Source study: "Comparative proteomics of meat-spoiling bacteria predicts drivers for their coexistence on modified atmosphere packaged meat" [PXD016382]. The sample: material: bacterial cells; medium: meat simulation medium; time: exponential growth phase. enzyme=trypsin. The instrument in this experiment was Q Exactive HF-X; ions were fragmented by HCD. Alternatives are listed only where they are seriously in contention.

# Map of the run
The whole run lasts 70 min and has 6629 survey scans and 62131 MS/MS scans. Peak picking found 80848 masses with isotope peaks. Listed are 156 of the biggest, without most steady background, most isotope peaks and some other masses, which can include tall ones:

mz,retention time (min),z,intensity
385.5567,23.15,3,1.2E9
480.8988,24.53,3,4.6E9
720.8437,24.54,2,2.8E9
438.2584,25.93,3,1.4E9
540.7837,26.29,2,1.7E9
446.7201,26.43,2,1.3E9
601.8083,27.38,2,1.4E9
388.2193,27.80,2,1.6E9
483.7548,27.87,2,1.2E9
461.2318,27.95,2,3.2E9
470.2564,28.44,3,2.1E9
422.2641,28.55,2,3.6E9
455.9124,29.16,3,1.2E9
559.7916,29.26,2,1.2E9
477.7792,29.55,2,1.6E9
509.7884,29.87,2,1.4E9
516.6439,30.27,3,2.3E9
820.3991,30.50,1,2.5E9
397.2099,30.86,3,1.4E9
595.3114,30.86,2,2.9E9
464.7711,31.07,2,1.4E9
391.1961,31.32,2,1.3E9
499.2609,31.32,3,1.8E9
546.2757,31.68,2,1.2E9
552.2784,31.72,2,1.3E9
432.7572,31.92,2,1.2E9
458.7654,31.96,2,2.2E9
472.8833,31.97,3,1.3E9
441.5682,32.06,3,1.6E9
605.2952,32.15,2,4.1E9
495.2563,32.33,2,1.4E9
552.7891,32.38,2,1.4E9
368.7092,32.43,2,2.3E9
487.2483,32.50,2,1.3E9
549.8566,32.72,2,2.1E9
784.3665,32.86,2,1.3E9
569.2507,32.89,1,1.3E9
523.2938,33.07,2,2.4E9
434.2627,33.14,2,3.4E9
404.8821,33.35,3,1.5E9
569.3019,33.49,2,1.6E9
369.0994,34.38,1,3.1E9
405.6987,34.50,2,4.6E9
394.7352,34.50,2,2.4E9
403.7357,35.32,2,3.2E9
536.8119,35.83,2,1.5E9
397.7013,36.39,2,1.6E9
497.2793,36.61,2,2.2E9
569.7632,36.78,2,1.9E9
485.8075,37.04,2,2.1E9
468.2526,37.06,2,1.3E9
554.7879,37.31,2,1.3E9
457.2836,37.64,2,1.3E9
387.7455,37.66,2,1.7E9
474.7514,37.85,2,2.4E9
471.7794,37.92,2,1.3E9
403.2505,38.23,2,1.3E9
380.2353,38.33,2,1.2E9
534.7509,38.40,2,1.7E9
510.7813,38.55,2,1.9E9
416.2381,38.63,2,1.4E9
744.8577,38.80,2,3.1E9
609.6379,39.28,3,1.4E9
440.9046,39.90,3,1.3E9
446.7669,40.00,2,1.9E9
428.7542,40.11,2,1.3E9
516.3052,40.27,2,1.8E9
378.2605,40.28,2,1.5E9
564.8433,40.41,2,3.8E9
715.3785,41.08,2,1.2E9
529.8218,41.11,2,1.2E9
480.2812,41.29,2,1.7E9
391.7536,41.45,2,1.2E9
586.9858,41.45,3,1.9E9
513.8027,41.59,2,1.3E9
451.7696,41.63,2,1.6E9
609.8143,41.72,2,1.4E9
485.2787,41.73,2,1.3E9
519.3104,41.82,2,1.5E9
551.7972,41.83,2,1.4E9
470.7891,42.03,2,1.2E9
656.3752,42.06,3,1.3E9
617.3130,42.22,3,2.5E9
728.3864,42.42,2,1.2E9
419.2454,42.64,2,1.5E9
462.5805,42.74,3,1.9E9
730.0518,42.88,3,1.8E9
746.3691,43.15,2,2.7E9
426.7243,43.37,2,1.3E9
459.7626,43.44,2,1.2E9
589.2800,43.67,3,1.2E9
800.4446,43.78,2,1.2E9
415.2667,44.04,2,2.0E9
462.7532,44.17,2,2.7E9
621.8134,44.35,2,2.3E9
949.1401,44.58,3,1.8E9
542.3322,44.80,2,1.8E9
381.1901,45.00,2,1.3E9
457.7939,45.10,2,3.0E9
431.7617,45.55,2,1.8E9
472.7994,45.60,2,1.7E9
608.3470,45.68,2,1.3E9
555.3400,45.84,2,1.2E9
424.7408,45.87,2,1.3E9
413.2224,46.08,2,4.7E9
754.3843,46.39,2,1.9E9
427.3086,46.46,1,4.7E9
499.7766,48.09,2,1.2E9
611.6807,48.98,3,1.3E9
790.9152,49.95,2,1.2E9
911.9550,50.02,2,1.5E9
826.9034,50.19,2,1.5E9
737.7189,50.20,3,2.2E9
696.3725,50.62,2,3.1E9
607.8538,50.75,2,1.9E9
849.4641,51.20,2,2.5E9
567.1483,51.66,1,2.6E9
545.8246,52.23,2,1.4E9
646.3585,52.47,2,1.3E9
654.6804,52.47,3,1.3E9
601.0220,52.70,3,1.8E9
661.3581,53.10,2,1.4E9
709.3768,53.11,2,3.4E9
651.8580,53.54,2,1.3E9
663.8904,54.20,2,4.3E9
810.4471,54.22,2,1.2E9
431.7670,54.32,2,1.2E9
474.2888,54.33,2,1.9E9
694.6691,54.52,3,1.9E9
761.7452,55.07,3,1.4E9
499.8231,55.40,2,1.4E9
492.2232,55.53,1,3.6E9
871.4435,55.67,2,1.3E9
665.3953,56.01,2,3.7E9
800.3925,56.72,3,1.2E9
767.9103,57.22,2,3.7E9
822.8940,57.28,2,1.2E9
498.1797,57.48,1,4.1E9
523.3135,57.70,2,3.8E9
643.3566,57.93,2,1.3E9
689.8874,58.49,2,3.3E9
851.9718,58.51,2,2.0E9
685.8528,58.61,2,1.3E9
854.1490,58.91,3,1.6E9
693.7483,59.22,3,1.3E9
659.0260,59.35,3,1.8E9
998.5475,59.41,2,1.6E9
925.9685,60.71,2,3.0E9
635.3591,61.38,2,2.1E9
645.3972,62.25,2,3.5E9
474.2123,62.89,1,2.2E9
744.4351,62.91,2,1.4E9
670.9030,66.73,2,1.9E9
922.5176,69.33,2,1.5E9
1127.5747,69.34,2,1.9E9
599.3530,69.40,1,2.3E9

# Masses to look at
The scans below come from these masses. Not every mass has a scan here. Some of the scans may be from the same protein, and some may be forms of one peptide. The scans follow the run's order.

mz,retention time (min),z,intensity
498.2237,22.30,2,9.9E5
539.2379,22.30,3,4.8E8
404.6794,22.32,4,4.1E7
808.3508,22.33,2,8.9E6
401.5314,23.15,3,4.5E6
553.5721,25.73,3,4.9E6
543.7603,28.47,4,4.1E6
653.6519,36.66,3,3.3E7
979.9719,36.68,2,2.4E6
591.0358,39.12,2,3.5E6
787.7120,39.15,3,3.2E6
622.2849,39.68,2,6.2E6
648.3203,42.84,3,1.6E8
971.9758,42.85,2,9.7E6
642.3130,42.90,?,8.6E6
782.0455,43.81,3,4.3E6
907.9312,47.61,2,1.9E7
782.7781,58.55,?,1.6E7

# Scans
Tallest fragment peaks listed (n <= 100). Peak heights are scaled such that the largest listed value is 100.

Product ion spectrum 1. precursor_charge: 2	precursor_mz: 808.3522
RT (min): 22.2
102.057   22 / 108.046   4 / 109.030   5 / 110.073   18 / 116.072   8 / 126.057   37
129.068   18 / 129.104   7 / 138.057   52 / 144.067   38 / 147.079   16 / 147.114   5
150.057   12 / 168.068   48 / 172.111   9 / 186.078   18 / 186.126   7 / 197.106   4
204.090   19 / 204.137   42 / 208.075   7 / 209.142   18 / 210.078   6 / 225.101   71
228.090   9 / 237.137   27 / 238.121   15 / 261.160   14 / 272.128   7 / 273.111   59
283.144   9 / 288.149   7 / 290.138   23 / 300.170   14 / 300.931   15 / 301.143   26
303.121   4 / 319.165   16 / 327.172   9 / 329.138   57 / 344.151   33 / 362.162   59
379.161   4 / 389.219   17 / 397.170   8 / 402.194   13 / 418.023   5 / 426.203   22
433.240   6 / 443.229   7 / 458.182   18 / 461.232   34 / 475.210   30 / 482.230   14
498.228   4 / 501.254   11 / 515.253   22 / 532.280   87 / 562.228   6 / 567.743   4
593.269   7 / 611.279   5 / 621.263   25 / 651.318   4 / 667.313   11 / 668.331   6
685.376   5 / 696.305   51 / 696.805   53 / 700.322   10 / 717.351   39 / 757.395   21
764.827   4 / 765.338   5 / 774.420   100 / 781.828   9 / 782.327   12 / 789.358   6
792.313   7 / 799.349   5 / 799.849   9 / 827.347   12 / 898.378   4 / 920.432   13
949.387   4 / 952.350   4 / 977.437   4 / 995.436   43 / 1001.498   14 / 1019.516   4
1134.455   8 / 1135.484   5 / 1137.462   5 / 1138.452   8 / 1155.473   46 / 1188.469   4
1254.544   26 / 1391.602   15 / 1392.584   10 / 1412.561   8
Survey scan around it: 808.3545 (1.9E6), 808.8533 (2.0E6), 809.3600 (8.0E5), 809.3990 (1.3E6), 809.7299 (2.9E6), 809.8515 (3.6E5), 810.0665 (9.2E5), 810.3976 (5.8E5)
Sequence: SHHVC[+57.0215]PAC[+57.0215]GQYDGK, probability 99%
Assignments: 110.073: H immonium; 129.104: y1-H2O; 147.114: y1; 186.126: y2-H2O; 197.106: a2; 204.137: y2; 225.101: b2; 319.165: y3; 344.151: b3-H2O; 362.162: b3; 397.170: int. HVC[+57.0215]; 433.240: a4; 461.232: b4; 482.230: y4; 498.228: y9^2; 567.743: b10^2; 593.269: y5-NH3; 621.263: b5; 667.313: y6; 696.305: y12^2; 696.805: y12^2 13C; 764.827: y13^2; 789.358: b7; 799.349: p-H2O^2; 799.849: p-H2O^2 13C; 827.347: y7; 898.378: y8; 949.387: b8; 977.437: y9-H2O; 995.436: y9; 1137.462: y10-H2O; 1138.452: y10-NH3; 1155.473: y10; 1254.544: y11; 1391.602: y12; 1412.561: b12

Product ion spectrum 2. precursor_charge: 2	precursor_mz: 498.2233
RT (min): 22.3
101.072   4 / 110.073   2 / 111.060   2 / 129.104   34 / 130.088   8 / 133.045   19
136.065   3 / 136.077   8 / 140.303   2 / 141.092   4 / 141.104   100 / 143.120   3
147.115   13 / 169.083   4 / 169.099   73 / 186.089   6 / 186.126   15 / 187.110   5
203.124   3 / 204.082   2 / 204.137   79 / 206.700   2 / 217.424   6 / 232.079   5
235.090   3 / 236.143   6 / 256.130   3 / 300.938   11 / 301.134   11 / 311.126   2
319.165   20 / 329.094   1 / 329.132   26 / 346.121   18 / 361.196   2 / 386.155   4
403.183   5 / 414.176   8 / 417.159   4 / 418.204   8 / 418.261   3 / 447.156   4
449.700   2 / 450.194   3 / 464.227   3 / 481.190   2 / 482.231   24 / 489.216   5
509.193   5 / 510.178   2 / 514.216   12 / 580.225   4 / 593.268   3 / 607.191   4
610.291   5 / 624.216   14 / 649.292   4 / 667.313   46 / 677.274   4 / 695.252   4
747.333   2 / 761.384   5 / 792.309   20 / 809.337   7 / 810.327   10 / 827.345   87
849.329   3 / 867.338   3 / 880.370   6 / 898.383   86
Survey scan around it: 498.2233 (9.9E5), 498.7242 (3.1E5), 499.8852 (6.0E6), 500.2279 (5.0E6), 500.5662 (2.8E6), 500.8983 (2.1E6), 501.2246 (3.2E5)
Compared with scan 1, the neutral mass is about 620.26 Da lighter. The two peak together, so the shorter may have broken off the longer in the ion source. The peaks in common include scan 1's y1, y2, y3, y4, y6, y7 and y8. Shifted by that mass: that scan's b7 to 169.099 (b2 here), b8 to 329.132 (b3 here), b12 to 792.309 (b7 here).
Sequence: PAC[+57.0215]GQYDGK, probability 99%
Assignments: 101.072: Q immonium; 129.104: y1-H2O; 130.088: y1-NH3; 133.045: C(cam) immonium; 136.077: Y immonium; 141.104: a2; 147.115: y1; 169.099: b2; 186.089: int. GQ; 186.126: y2-H2O; 187.110: y2-NH3; 204.082: int. AC[+57.0215]-CO; 204.137: y2; 232.079: int. AC[+57.0215]; 301.134: a3; 319.165: y3; 329.132: b3; 346.121: int. C[+57.0215]GQ; 386.155: b4; 414.176: y7^2; 417.159: int. AC[+57.0215]GQ; 449.700: y8^2; 482.231: y4; 489.216: p-H2O^2; 514.216: b5; 593.268: y5-NH3; 610.291: y5; 667.313: y6; 677.274: b6; 792.309: b7; 809.337: y7-H2O; 810.327: y7-NH3; 827.345: y7; 849.329: b8; 880.370: y8-H2O; 898.383: y8

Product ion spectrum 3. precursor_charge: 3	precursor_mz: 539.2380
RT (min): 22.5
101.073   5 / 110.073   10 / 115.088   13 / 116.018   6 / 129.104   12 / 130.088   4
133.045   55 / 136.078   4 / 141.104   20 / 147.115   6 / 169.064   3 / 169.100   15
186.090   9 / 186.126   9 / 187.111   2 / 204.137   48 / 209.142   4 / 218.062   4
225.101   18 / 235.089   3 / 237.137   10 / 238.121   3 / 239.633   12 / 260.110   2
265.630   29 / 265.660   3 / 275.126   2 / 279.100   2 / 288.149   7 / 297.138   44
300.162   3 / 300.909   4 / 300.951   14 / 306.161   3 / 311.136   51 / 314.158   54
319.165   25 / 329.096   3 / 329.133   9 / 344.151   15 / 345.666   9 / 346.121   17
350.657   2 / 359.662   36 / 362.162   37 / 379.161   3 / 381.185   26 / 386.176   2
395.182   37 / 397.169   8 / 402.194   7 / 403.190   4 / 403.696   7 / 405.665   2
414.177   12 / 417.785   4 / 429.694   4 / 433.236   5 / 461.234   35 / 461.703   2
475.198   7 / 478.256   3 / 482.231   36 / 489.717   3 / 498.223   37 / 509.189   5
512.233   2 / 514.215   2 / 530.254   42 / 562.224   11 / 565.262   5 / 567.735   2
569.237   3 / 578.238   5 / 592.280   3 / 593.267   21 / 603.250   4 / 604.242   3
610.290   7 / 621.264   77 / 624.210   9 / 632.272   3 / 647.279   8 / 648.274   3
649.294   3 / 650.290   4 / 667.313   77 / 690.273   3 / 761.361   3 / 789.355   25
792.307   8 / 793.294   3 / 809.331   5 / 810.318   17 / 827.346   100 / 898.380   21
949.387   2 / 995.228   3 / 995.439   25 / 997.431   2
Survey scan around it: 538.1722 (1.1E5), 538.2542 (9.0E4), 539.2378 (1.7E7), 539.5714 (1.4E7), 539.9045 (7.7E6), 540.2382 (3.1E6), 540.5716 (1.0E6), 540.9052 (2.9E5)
The same neutral mass as scan 1, at another charge and at about the same time. Shared peaks include scan 1's y2, y3, y4, y6, y7, y8, y9 and y9^2.
Sequence: SHHVC[+57.0215]PAC[+57.0215]GQYDGK, probability 99%
Assignments: 101.073: Q immonium; 110.073: H immonium; 129.104: y1-H2O; 130.088: y1-NH3; 133.045: C(cam) immonium; 136.078: Y immonium; 141.104: int. PA-CO; 147.115: y1; 169.100: int. PA; 186.090: int. GQ; 186.126: y2-H2O; 187.111: y2-NH3; 204.137: y2; 209.142: int. HV-CO; 218.062: int. C[+57.0215]G; 225.101: b2; 237.137: int. HV; 260.110: int. VC[+57.0215]; 275.126: int. HH; 279.100: int. YD; 297.138: y5-NH3^2; 311.136: b5^2; 319.165: y3; 329.133: int. C[+57.0215]PA; 344.151: b3-H2O; 346.121: int. C[+57.0215]GQ; 350.657: b6-H2O^2; 359.662: b6^2; 362.162: b3; 386.176: b7-H2O^2; 395.182: b7^2; 397.169: int. HVC[+57.0215]; 405.665: y7-NH3^2; 414.177: y7^2; 433.236: a4; 461.234: b4; 475.198: b8^2; 482.231: y4; 498.223: y9^2; 509.189: int. C[+57.0215]GQY; 514.215: int. PAC[+57.0215]GQ; 567.735: b10^2; 569.237: y10-H2O^2; 578.238: y10^2; 592.280: y5-H2O; 593.267: y5-NH3; 603.250: b5-H2O; 610.290: y5; 621.264: b5; 650.290: y6-NH3; 667.313: y6; 761.361: a7; 789.355: b7; 809.331: y7-H2O; 810.318: y7-NH3; 827.346: y7; 898.380: y8; 949.387: b8; 995.439: y9

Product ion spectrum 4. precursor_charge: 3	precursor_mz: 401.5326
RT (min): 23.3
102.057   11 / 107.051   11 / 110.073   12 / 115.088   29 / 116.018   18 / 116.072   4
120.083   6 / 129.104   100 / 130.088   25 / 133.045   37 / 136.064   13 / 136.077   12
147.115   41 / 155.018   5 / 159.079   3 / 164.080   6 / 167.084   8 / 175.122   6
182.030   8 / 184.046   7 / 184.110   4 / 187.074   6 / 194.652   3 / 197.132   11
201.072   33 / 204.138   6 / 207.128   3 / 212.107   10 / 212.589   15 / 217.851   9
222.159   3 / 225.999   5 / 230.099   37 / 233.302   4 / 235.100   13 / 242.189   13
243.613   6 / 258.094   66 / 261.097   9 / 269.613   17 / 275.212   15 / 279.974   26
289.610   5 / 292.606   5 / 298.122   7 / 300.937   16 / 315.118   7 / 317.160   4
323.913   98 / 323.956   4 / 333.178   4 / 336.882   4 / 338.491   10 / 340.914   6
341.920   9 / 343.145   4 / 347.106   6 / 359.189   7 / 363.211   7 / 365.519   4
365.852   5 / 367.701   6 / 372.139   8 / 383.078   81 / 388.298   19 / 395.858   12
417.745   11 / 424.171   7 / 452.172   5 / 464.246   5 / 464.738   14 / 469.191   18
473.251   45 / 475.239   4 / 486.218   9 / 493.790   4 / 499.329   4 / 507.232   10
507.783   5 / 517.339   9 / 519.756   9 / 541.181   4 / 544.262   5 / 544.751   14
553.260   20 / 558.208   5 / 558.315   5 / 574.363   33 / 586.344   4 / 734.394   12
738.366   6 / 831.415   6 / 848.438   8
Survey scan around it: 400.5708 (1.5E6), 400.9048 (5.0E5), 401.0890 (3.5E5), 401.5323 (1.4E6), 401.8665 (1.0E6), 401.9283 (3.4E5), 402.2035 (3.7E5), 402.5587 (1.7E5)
Sequence: PC[+57.0215]PNC[+57.0215]GELKK, probability 99%
Assignments: 102.057: E immonium; 129.104: y1-H2O; 130.088: y1-NH3; 133.045: C(cam) immonium; 147.115: y1; 194.652: y3^2; 230.099: a2; 258.094: b2; 275.212: y2; 347.106: int. C[+57.0215]GE; 359.189: y6-NH3^2; 367.701: y6^2; 372.139: int. C[+57.0215]PN; 388.298: y3; 395.858: p-NH3^3; 464.246: y8-H2O^2; 464.738: y8-NH3^2; 469.191: b4; 473.251: y8^2; 499.329: y4-H2O; 517.339: y4; 544.262: y9-H2O^2; 544.751: y9-NH3^2; 558.208: int. PNC[+57.0215]GE; 574.363: y5; 734.394: y6; 831.415: y7-NH3; 848.438: y7

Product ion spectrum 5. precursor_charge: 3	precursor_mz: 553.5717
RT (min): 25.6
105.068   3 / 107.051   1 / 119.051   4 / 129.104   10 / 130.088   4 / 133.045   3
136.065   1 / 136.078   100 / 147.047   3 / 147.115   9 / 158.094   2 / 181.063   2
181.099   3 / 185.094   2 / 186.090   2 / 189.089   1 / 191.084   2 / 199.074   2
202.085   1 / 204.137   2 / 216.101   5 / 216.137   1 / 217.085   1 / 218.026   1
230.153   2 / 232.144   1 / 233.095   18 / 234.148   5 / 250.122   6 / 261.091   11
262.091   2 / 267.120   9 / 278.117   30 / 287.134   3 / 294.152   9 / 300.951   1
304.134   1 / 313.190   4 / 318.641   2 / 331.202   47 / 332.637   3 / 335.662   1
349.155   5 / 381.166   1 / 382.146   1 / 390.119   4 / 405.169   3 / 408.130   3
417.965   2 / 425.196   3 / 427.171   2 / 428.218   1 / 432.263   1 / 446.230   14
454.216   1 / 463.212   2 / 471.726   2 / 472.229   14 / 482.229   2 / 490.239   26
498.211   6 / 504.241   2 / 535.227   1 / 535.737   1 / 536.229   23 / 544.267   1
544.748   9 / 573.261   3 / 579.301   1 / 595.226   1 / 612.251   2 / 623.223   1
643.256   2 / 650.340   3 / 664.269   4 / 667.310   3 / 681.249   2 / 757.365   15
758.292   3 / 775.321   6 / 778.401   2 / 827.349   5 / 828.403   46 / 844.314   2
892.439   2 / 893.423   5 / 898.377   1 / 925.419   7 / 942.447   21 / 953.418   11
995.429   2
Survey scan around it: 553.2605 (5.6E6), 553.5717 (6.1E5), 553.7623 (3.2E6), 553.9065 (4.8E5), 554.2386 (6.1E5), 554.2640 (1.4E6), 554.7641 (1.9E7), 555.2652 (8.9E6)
Relative to scan 3, the neutral mass is about 43.00 Da heavier. The peaks in common include that scan's y1, y2, y4, y6, y7, y8, y9 and y9^2. Moved by the same mass, divided by the ion's charge: that scan's b3 to 405.169, b4 to 504.241, b5 to 664.269, b5^2 to 332.637, b6^2 to 381.166.
Sequence: [+43.0058]-SHHVC[+57.0215]PAC[+57.0215]GQYDGK, probability 55%
Assignments: 129.104: y1-H2O; 130.088: y1-NH3; 133.045: C(cam) immonium; 136.078: Y immonium; 147.115: y1; 204.137: y2; 332.637: b5^2; 349.155: int. GQY; 381.166: b6^2; 405.169: b3; 482.229: y4; 498.211: y9^2; 504.241: b4; 664.269: b5; 667.310: y6; 827.349: y7; 898.377: y8; 995.429: y9

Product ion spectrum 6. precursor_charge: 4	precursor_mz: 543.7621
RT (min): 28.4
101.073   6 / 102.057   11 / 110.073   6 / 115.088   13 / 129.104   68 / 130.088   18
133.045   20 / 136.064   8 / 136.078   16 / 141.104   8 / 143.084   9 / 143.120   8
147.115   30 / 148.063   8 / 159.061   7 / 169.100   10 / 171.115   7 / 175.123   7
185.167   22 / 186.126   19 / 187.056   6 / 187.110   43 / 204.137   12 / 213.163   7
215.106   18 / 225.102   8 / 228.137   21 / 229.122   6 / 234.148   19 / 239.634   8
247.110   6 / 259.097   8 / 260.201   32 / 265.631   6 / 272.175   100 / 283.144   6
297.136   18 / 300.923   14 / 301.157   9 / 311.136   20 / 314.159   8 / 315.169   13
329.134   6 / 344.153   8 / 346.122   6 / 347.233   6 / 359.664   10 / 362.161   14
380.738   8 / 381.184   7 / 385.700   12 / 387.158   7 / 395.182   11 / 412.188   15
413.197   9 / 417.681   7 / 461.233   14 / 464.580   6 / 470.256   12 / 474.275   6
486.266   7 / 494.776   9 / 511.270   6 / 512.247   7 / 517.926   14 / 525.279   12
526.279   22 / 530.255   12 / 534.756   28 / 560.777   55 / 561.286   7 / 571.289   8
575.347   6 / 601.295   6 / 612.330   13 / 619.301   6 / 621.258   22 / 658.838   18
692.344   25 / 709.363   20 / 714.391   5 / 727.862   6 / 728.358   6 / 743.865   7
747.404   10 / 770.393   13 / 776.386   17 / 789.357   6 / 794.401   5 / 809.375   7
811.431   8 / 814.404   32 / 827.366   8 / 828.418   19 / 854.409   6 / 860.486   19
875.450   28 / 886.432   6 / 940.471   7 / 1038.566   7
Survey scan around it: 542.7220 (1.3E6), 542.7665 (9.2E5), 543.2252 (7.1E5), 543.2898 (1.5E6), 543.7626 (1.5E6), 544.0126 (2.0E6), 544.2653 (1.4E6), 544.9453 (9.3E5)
Compared with scan 3, the neutral mass is about 556.33 Da heavier. Shared peaks include scan 3's b3, b4, b5, b5^2, b6^2, b7, b7^2 and y1. Shifted by that mass, divided by the ion's charge: scan 3's y4 to 1038.566 (y9 here), y7^2 to 692.344 (y12^2 here), y9^2 to 776.386 (y14^2 here).
Sequence: SHHVC[+57.0215]PAC[+57.0215]GQYDGKEVISK, probability 99%
Assignments: 101.073: Q immonium; 102.057: E immonium; 110.073: H immonium; 129.104: y1-H2O; 130.088: y1-NH3; 133.045: C(cam) immonium; 136.078: Y immonium; 147.115: y1; 225.102: b2; 234.148: y2; 301.157: int. DGK; 311.136: b5^2; 315.169: int. GKE; 329.134: int. C[+57.0215]PA; 344.153: b3-H2O; 346.122: int. C[+57.0215]GQ; 347.233: y3; 359.664: b6^2; 362.161: b3; 380.738: y7^2; 395.182: b7^2; 461.233: b4; 511.270: y9-NH3^2; 517.926: y14^3; 575.347: y5; 612.330: y11^2; 621.258: b5; 692.344: y12^2; 727.862: y13^2; 728.358: y13^2 13C; 776.386: y14^2; 789.357: b7; 1038.566: y9

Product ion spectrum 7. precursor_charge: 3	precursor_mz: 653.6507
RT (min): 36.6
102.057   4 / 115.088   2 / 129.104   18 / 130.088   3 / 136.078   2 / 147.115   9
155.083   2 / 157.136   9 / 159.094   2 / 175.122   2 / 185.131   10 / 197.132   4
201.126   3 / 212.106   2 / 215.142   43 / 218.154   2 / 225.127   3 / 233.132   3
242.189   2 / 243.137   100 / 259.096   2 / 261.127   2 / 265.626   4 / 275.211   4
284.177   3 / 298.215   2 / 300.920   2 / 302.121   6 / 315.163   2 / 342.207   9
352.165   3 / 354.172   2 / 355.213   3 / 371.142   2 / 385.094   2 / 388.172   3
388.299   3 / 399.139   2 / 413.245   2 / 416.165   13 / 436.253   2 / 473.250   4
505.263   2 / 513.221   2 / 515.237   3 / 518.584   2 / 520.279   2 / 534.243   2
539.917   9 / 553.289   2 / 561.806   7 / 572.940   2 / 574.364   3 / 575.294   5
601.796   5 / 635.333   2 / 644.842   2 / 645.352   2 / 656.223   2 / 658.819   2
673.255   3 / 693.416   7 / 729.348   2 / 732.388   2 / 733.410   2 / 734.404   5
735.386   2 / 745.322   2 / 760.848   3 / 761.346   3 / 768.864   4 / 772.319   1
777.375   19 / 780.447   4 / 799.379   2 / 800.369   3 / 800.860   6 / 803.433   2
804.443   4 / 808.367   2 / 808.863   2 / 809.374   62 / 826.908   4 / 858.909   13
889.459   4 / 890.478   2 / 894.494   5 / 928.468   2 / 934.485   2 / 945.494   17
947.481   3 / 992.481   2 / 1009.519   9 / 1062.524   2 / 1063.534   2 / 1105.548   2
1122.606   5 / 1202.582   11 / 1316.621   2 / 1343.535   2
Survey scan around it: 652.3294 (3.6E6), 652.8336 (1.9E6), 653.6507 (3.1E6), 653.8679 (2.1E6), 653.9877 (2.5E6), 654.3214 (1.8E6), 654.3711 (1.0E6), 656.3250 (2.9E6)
Against scan 4, this peptide measures about 756.35 Da heavier. Recurring here: that scan's y1, y2, y3, y5, y6 and y8^2.
Sequence: LEVPGM[+15.9949]NPC[+57.0215]PNC[+57.0215]GELKK, probability 99%
Assignments: 102.057: E immonium; 129.104: y1-H2O; 130.088: y1-NH3; 147.115: y1; 155.083: int. PG; 197.132: int. VP; 212.106: int. NP; 215.142: a2; 225.127: b2-H2O; 242.189: int. LK; 243.137: b2; 275.211: y2; 302.121: int. PGM[+15.9949]; 342.207: b3; 388.299: y3; 416.165: int. PGM[+15.9949]N; 473.250: y8^2; 513.221: int. PGM[+15.9949]NP; 539.917: y14^3; 572.940: y15^3; 574.364: y5; 601.796: y10^2; 658.819: y11^2; 673.255: int. PGM[+15.9949]NPC[+57.0215]; 734.404: y6; 760.848: y13^2; 761.346: y13^2 13C; 777.375: y14-CH4SO^2; 800.369: y14-H2O^2; 800.860: y14-NH3^2; 809.374: y14^2; 826.908: y15-CH4SO^2; 858.909: y15^2; 928.468: y8-NH3; 945.494: y8; 1202.582: y10; 1316.621: y11
Apparently also in the isolation window: ALLDNSPQIAHK (2+, m/z 653.87): 185.131: b2; 284.177: y2; 298.215: b3; 355.213: y3; 413.245: b4; 693.416: y6; 780.447: y7; 894.494: y8; 1009.519: y9; 1122.606: y10

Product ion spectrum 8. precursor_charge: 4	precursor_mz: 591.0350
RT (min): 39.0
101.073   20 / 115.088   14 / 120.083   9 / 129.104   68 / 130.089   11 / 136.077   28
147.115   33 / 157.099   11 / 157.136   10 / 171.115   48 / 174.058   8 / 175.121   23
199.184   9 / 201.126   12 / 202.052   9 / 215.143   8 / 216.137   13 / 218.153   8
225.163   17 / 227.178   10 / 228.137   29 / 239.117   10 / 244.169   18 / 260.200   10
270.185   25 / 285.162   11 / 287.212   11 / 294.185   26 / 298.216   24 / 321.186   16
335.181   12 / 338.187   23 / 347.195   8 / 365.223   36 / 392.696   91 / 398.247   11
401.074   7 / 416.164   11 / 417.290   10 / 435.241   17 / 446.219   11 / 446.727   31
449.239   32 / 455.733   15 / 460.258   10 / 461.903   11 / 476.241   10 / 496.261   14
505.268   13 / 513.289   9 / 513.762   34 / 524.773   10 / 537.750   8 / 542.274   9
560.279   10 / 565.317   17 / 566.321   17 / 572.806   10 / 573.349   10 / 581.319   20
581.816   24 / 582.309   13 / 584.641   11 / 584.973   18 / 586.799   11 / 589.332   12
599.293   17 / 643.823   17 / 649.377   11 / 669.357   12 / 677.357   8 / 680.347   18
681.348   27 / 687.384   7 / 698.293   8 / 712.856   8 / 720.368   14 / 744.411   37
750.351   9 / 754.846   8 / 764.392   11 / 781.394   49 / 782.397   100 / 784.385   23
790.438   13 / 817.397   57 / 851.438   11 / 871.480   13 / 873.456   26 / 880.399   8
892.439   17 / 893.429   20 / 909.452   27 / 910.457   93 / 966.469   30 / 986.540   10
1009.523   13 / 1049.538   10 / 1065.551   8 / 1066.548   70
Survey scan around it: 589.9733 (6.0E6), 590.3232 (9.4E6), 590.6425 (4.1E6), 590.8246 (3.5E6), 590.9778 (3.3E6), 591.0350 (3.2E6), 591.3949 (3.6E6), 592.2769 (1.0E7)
Sequence: THYKLEVPGM[+15.9949]NPC[+57.0215]PNC[+57.0215]GELK as its M+1 isotope, probability 85% or THYKLEVP[+15.9949]GMNPC[+57.0215]PNC[+57.0215]GELK as its M+1 isotope, probability 5%
The doubt is over which residue is modified.
Assignments (best match): 129.104: y1-H2O; 130.089: y1-NH3; 136.077: Y immonium; 147.115: y1; 239.117: b2; 260.200: y2; 461.903: b12^3; 537.750: y9^2; 586.799: b10^2; 643.823: b11^2; 817.397: y7; 871.480: b7

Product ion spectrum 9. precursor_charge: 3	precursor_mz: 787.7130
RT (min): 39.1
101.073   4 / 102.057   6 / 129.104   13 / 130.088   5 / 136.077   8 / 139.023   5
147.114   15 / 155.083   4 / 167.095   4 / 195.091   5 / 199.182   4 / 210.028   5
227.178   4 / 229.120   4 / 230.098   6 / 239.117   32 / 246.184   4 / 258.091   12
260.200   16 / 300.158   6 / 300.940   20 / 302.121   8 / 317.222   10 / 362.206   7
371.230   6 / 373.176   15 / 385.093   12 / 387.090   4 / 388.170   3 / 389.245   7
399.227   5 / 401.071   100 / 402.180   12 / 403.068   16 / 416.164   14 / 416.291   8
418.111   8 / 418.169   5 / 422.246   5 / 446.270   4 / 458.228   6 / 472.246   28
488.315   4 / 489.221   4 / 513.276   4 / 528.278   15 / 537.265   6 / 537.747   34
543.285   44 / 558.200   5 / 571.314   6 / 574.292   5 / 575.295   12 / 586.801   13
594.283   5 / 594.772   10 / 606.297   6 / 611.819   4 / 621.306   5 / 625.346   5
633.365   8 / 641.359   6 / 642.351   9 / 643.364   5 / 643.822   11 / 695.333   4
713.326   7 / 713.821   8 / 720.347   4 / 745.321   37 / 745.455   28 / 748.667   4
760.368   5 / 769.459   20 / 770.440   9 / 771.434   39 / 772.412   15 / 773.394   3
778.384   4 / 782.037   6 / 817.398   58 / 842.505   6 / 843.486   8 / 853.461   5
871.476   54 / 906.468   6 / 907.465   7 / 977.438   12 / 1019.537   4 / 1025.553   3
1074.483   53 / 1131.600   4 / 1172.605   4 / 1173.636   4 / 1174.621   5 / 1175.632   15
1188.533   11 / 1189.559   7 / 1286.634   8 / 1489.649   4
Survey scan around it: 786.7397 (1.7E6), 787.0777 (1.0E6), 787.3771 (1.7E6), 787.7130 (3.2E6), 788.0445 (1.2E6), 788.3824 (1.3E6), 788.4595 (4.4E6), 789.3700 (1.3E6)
Sequence: THYKLEVPGM[+15.9949]NPC[+57.0215]PNC[+57.0215]GELK as its M+1 isotope, probability 98%
Assignments: 102.057: E immonium; 129.104: y1-H2O; 130.088: y1-NH3; 136.077: Y immonium; 147.114: y1; 239.117: b2; 260.200: y2; 300.158: int. GEL; 302.121: int. PGM[+15.9949]; 371.230: y3-H2O; 389.245: y3; 402.180: b3; 416.164: int. PGM[+15.9949]N; 446.270: y4; 489.221: y8^2; 513.276: b9^2; 537.747: y9^2; 586.801: b10^2; 594.772: y10^2; 606.297: y5; 625.346: b5-H2O; 643.364: b5; 643.822: b11^2; 713.326: y13-CH4SO^2; 713.821: y13-CH4SO^2 13C; 720.347: y6; 745.321: y13^2; 772.412: b6; 817.398: y7; 843.486: a7; 853.461: b7-H2O; 871.476: b7; 977.438: b17-H2O^2; 1025.553: b9; 1074.483: y9; 1172.605: b10; 1188.533: y10; 1286.634: b11; 1489.649: y13

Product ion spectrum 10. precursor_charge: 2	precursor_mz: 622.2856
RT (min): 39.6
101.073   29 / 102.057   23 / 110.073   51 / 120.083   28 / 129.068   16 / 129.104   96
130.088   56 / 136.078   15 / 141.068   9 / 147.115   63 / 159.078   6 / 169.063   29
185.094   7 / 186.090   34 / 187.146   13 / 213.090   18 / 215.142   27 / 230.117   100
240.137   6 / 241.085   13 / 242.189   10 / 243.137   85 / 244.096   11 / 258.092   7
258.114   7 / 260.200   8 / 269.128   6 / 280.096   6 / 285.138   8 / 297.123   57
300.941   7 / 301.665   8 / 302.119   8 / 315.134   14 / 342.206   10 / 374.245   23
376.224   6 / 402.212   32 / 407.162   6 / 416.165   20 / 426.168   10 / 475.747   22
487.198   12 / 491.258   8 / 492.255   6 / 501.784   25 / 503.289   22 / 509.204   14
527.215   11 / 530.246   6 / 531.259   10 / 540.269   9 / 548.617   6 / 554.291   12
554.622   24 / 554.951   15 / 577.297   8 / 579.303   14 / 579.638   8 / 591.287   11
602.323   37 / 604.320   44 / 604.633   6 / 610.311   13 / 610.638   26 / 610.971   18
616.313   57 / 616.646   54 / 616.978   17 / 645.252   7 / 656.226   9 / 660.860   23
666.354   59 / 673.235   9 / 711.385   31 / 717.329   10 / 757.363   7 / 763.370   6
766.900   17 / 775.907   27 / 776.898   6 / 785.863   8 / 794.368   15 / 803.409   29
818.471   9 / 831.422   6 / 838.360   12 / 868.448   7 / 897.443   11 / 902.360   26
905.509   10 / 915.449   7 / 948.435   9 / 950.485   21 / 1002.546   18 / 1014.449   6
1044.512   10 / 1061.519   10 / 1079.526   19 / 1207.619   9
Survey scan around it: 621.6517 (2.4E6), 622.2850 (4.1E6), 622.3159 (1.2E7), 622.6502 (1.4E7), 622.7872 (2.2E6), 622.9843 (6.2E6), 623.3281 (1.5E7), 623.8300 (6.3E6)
Sequence: LEVPGM[+15.9949]NPC[+57.0215]PN, probability 30%
Assignments: 102.057: E immonium; 213.090: y2-NH3; 215.142: a2; 230.117: y2; 243.137: b2; 342.206: b3; 487.198: y4; 757.363: b7; 838.360: y8-CH4SO; 902.360: y8; 1014.449: b9

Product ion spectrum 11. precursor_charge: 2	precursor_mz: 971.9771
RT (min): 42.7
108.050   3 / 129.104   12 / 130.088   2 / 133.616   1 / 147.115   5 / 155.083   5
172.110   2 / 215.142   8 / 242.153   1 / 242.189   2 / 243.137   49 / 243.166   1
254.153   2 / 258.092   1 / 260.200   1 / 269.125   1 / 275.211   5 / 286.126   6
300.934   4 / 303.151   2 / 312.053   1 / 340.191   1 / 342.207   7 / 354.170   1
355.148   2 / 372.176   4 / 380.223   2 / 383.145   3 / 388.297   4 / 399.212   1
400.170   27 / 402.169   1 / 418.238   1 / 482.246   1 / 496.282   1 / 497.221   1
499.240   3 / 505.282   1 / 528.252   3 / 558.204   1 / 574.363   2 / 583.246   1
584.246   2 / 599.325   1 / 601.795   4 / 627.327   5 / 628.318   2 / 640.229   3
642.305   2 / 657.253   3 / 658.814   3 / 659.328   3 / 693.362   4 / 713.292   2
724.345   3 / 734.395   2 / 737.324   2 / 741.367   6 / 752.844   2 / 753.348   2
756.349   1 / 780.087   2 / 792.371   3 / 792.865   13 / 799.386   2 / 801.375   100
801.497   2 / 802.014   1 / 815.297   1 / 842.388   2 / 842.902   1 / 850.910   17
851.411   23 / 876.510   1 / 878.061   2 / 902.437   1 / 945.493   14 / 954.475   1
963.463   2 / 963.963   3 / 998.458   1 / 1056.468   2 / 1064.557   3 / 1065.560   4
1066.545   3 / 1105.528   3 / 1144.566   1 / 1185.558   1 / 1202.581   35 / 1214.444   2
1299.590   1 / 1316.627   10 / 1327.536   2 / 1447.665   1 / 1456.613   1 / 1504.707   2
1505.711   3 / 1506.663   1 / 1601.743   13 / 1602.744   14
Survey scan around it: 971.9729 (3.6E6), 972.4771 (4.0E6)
Against scan 7, this peptide measures about 15.99 Da lighter. The peaks in common include that scan's y3, y5, y6, y8, y10, y10^2, y11 and y11^2. Moved by the same mass, divided by the ion's charge: that scan's y13^2 to 752.844, y14^2 to 801.375, y15^2 to 850.910.
Sequence: LEVPGMNPC[+57.0215]PNC[+57.0215]GELKK, probability 99%
Assignments: 129.104: y1-H2O; 130.088: y1-NH3; 147.115: y1; 155.083: int. PG; 215.142: a2; 242.189: int. LK; 243.137: b2; 254.153: int. VPG; 258.092: int. PC[+57.0215]; 275.211: y2; 286.126: int. PGM; 342.207: b3; 355.148: int. PC[+57.0215]P; 388.297: y3; 400.170: int. PGMN; 496.282: b5; 497.221: int. PGMNP; 558.204: int. PNC[+57.0215]GE; 574.363: y5; 601.795: y10^2; 627.327: b6; 657.253: int. PGMNPC[+57.0215]; 658.814: y11^2; 724.345: b7-NH3; 734.395: y6; 741.367: b7; 752.844: y13^2; 753.348: y13^2 13C; 792.371: y14-H2O^2; 792.865: y14-NH3^2; 801.375: y14^2; 850.910: y15^2; 851.411: y15^2 13C; 945.493: y8; 963.463: p-NH3^2; 963.963: p-NH3^2 13C; 998.458: b9; 1105.528: y9; 1185.558: y10-NH3; 1202.581: y10; 1299.590: y11-NH3; 1316.627: y11; 1447.665: y12; 1601.743: y14; 1602.744: y14 13C

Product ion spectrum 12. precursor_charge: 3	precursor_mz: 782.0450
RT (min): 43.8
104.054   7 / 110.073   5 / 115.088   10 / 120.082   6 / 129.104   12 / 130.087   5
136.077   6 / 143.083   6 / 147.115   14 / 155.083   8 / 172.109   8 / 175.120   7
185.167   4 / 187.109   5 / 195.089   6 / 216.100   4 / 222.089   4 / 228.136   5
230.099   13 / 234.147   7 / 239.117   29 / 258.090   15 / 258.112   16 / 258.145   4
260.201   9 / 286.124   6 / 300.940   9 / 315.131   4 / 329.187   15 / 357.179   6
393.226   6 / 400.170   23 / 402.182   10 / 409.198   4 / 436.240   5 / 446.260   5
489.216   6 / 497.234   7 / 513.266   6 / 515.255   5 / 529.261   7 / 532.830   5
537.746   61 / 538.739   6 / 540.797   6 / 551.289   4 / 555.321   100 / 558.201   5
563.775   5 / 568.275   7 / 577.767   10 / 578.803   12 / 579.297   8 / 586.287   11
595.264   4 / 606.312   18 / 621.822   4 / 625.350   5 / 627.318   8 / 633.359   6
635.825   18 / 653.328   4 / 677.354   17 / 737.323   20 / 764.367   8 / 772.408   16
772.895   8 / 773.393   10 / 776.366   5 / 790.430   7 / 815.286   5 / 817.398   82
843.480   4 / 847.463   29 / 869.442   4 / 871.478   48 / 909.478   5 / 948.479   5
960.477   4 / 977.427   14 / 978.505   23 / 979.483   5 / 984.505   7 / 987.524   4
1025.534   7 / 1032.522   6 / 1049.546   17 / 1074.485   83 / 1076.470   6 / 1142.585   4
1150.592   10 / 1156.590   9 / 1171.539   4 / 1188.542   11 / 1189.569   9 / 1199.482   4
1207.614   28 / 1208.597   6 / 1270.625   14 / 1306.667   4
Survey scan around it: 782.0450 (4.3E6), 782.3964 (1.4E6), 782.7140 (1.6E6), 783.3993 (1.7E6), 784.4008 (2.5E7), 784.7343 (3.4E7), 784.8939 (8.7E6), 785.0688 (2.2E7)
Sequence: THYKLEVPGMNPC[+57.0215]PNC[+57.0215]GELK, probability 99%
Assignments: 104.054: M immonium; 110.073: H immonium; 129.104: y1-H2O; 130.087: y1-NH3; 136.077: Y immonium; 147.115: y1; 155.083: int. PG; 239.117: b2; 260.201: y2; 286.124: int. PGM; 400.170: int. PGMN; 402.182: b3; 409.198: y7^2; 436.240: b7^2; 446.260: y4; 489.216: y8^2; 537.746: y9^2; 558.201: int. PNC[+57.0215]GE; 578.803: b10^2; 625.350: b5-H2O; 627.318: b11-NH3^2; 635.825: b11^2; 737.323: y13^2; 764.367: b13^2; 772.408: b6; 776.366: p-NH3^3; 817.398: y7; 843.480: a7; 871.478: b7; 977.427: y8; 1074.485: y9; 1156.590: b10; 1188.542: y10; 1270.625: b11

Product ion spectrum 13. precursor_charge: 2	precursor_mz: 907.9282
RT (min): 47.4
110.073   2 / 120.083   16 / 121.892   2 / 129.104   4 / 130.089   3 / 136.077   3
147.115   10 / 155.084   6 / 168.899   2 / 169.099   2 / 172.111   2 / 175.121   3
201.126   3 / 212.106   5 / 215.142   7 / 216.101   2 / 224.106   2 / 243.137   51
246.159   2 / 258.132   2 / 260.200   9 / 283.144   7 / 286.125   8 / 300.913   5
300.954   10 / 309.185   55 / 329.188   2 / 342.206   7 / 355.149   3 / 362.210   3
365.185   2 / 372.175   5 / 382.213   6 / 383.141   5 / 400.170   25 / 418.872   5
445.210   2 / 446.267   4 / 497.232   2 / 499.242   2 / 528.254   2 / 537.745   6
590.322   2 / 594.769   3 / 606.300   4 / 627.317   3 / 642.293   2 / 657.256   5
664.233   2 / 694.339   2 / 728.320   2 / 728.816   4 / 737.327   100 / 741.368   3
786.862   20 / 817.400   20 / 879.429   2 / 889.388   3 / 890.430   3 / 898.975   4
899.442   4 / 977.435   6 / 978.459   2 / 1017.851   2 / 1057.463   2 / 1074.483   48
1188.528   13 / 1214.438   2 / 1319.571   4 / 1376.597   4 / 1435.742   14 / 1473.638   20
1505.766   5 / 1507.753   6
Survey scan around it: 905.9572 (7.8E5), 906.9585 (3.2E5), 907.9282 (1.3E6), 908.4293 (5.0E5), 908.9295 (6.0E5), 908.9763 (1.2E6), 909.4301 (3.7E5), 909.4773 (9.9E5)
Compared with scan 11, this peptide measures about 128.10 Da lighter. Shared peaks include that scan's b2, b3, b7 and y1. Moved by the same mass: that scan's y3 to 260.200 (y2 here), y5 to 446.267 (y4 here), y6 to 606.300 (y5 here), y8 to 817.400 (y7 here), y9 to 977.435 (y8 here).
Sequence: LEVPGMNPC[+57.0215]PNC[+57.0215]GELK, probability 99%
Assignments: 129.104: y1-H2O; 130.089: y1-NH3; 147.115: y1; 155.084: int. PG; 212.106: int. NP; 215.142: a2; 243.137: b2; 260.200: y2; 286.125: int. PGM; 342.206: b3; 355.149: int. PC[+57.0215]P; 400.170: int. PGMN; 446.267: y4; 537.745: y9^2; 594.769: y10^2; 606.300: y5; 657.256: int. PGMNPC[+57.0215]; 728.320: y13-H2O^2; 728.816: y13-NH3^2; 737.327: y13^2; 741.368: b7; 786.862: y14^2; 817.400: y7; 977.435: y8; 1057.463: y9-NH3; 1074.483: y9; 1188.528: y10; 1319.571: y11; 1376.597: y12; 1473.638: y13

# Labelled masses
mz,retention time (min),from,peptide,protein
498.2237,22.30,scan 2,PAC[+57.0215]GQYDGK,rpmF
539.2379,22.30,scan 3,SHHVC[+57.0215]PAC[+57.0215]GQYDGK,rpmF
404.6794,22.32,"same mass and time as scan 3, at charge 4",SHHVC[+57.0215]PAC[+57.0215]GQYDGK,rpmF
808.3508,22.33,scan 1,SHHVC[+57.0215]PAC[+57.0215]GQYDGK,rpmF
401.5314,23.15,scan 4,PC[+57.0215]PNC[+57.0215]GELKK,rpmF
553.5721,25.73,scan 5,[+43.0058]-SHHVC[+57.0215]PAC[+57.0215]GQYDGK (uncertain),"rpmF, if the peptide is right"
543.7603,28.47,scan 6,SHHVC[+57.0215]PAC[+57.0215]GQYDGKEVISK,rpmF
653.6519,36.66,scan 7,LEVPGM[+15.9949]NPC[+57.0215]PNC[+57.0215]GELKK,rpmF
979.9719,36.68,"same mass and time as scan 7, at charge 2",LEVPGM[+15.9949]NPC[+57.0215]PNC[+57.0215]GELKK,rpmF
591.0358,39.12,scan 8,THYKLEVPGM[+15.9949]NPC[+57.0215]PNC[+57.0215]GELK as its M+1 isotope (site uncertain),rpmF
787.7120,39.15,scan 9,THYKLEVPGM[+15.9949]NPC[+57.0215]PNC[+57.0215]GELK as its M+1 isotope,rpmF
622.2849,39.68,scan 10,LEVPGM[+15.9949]NPC[+57.0215]PN (only a guess),"rpmF, if the peptide is right"
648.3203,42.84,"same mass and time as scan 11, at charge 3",LEVPGMNPC[+57.0215]PNC[+57.0215]GELKK,rpmF
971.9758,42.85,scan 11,LEVPGMNPC[+57.0215]PNC[+57.0215]GELKK,rpmF
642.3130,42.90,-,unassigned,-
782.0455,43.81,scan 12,THYKLEVPGMNPC[+57.0215]PNC[+57.0215]GELK,rpmF
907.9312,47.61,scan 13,LEVPGMNPC[+57.0215]PNC[+57.0215]GELK,rpmF
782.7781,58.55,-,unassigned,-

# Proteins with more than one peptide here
- Scans 1, 2, 3, 4, 6, 7, 8, 9, 11, 12 and 13: 7 peptides of Large ribosomal subunit protein bL32 (rpmF, A0AAW9JWX2). These scans cover residues 18-57 of its 59 residues. Scans 5 and 10 may belong here too.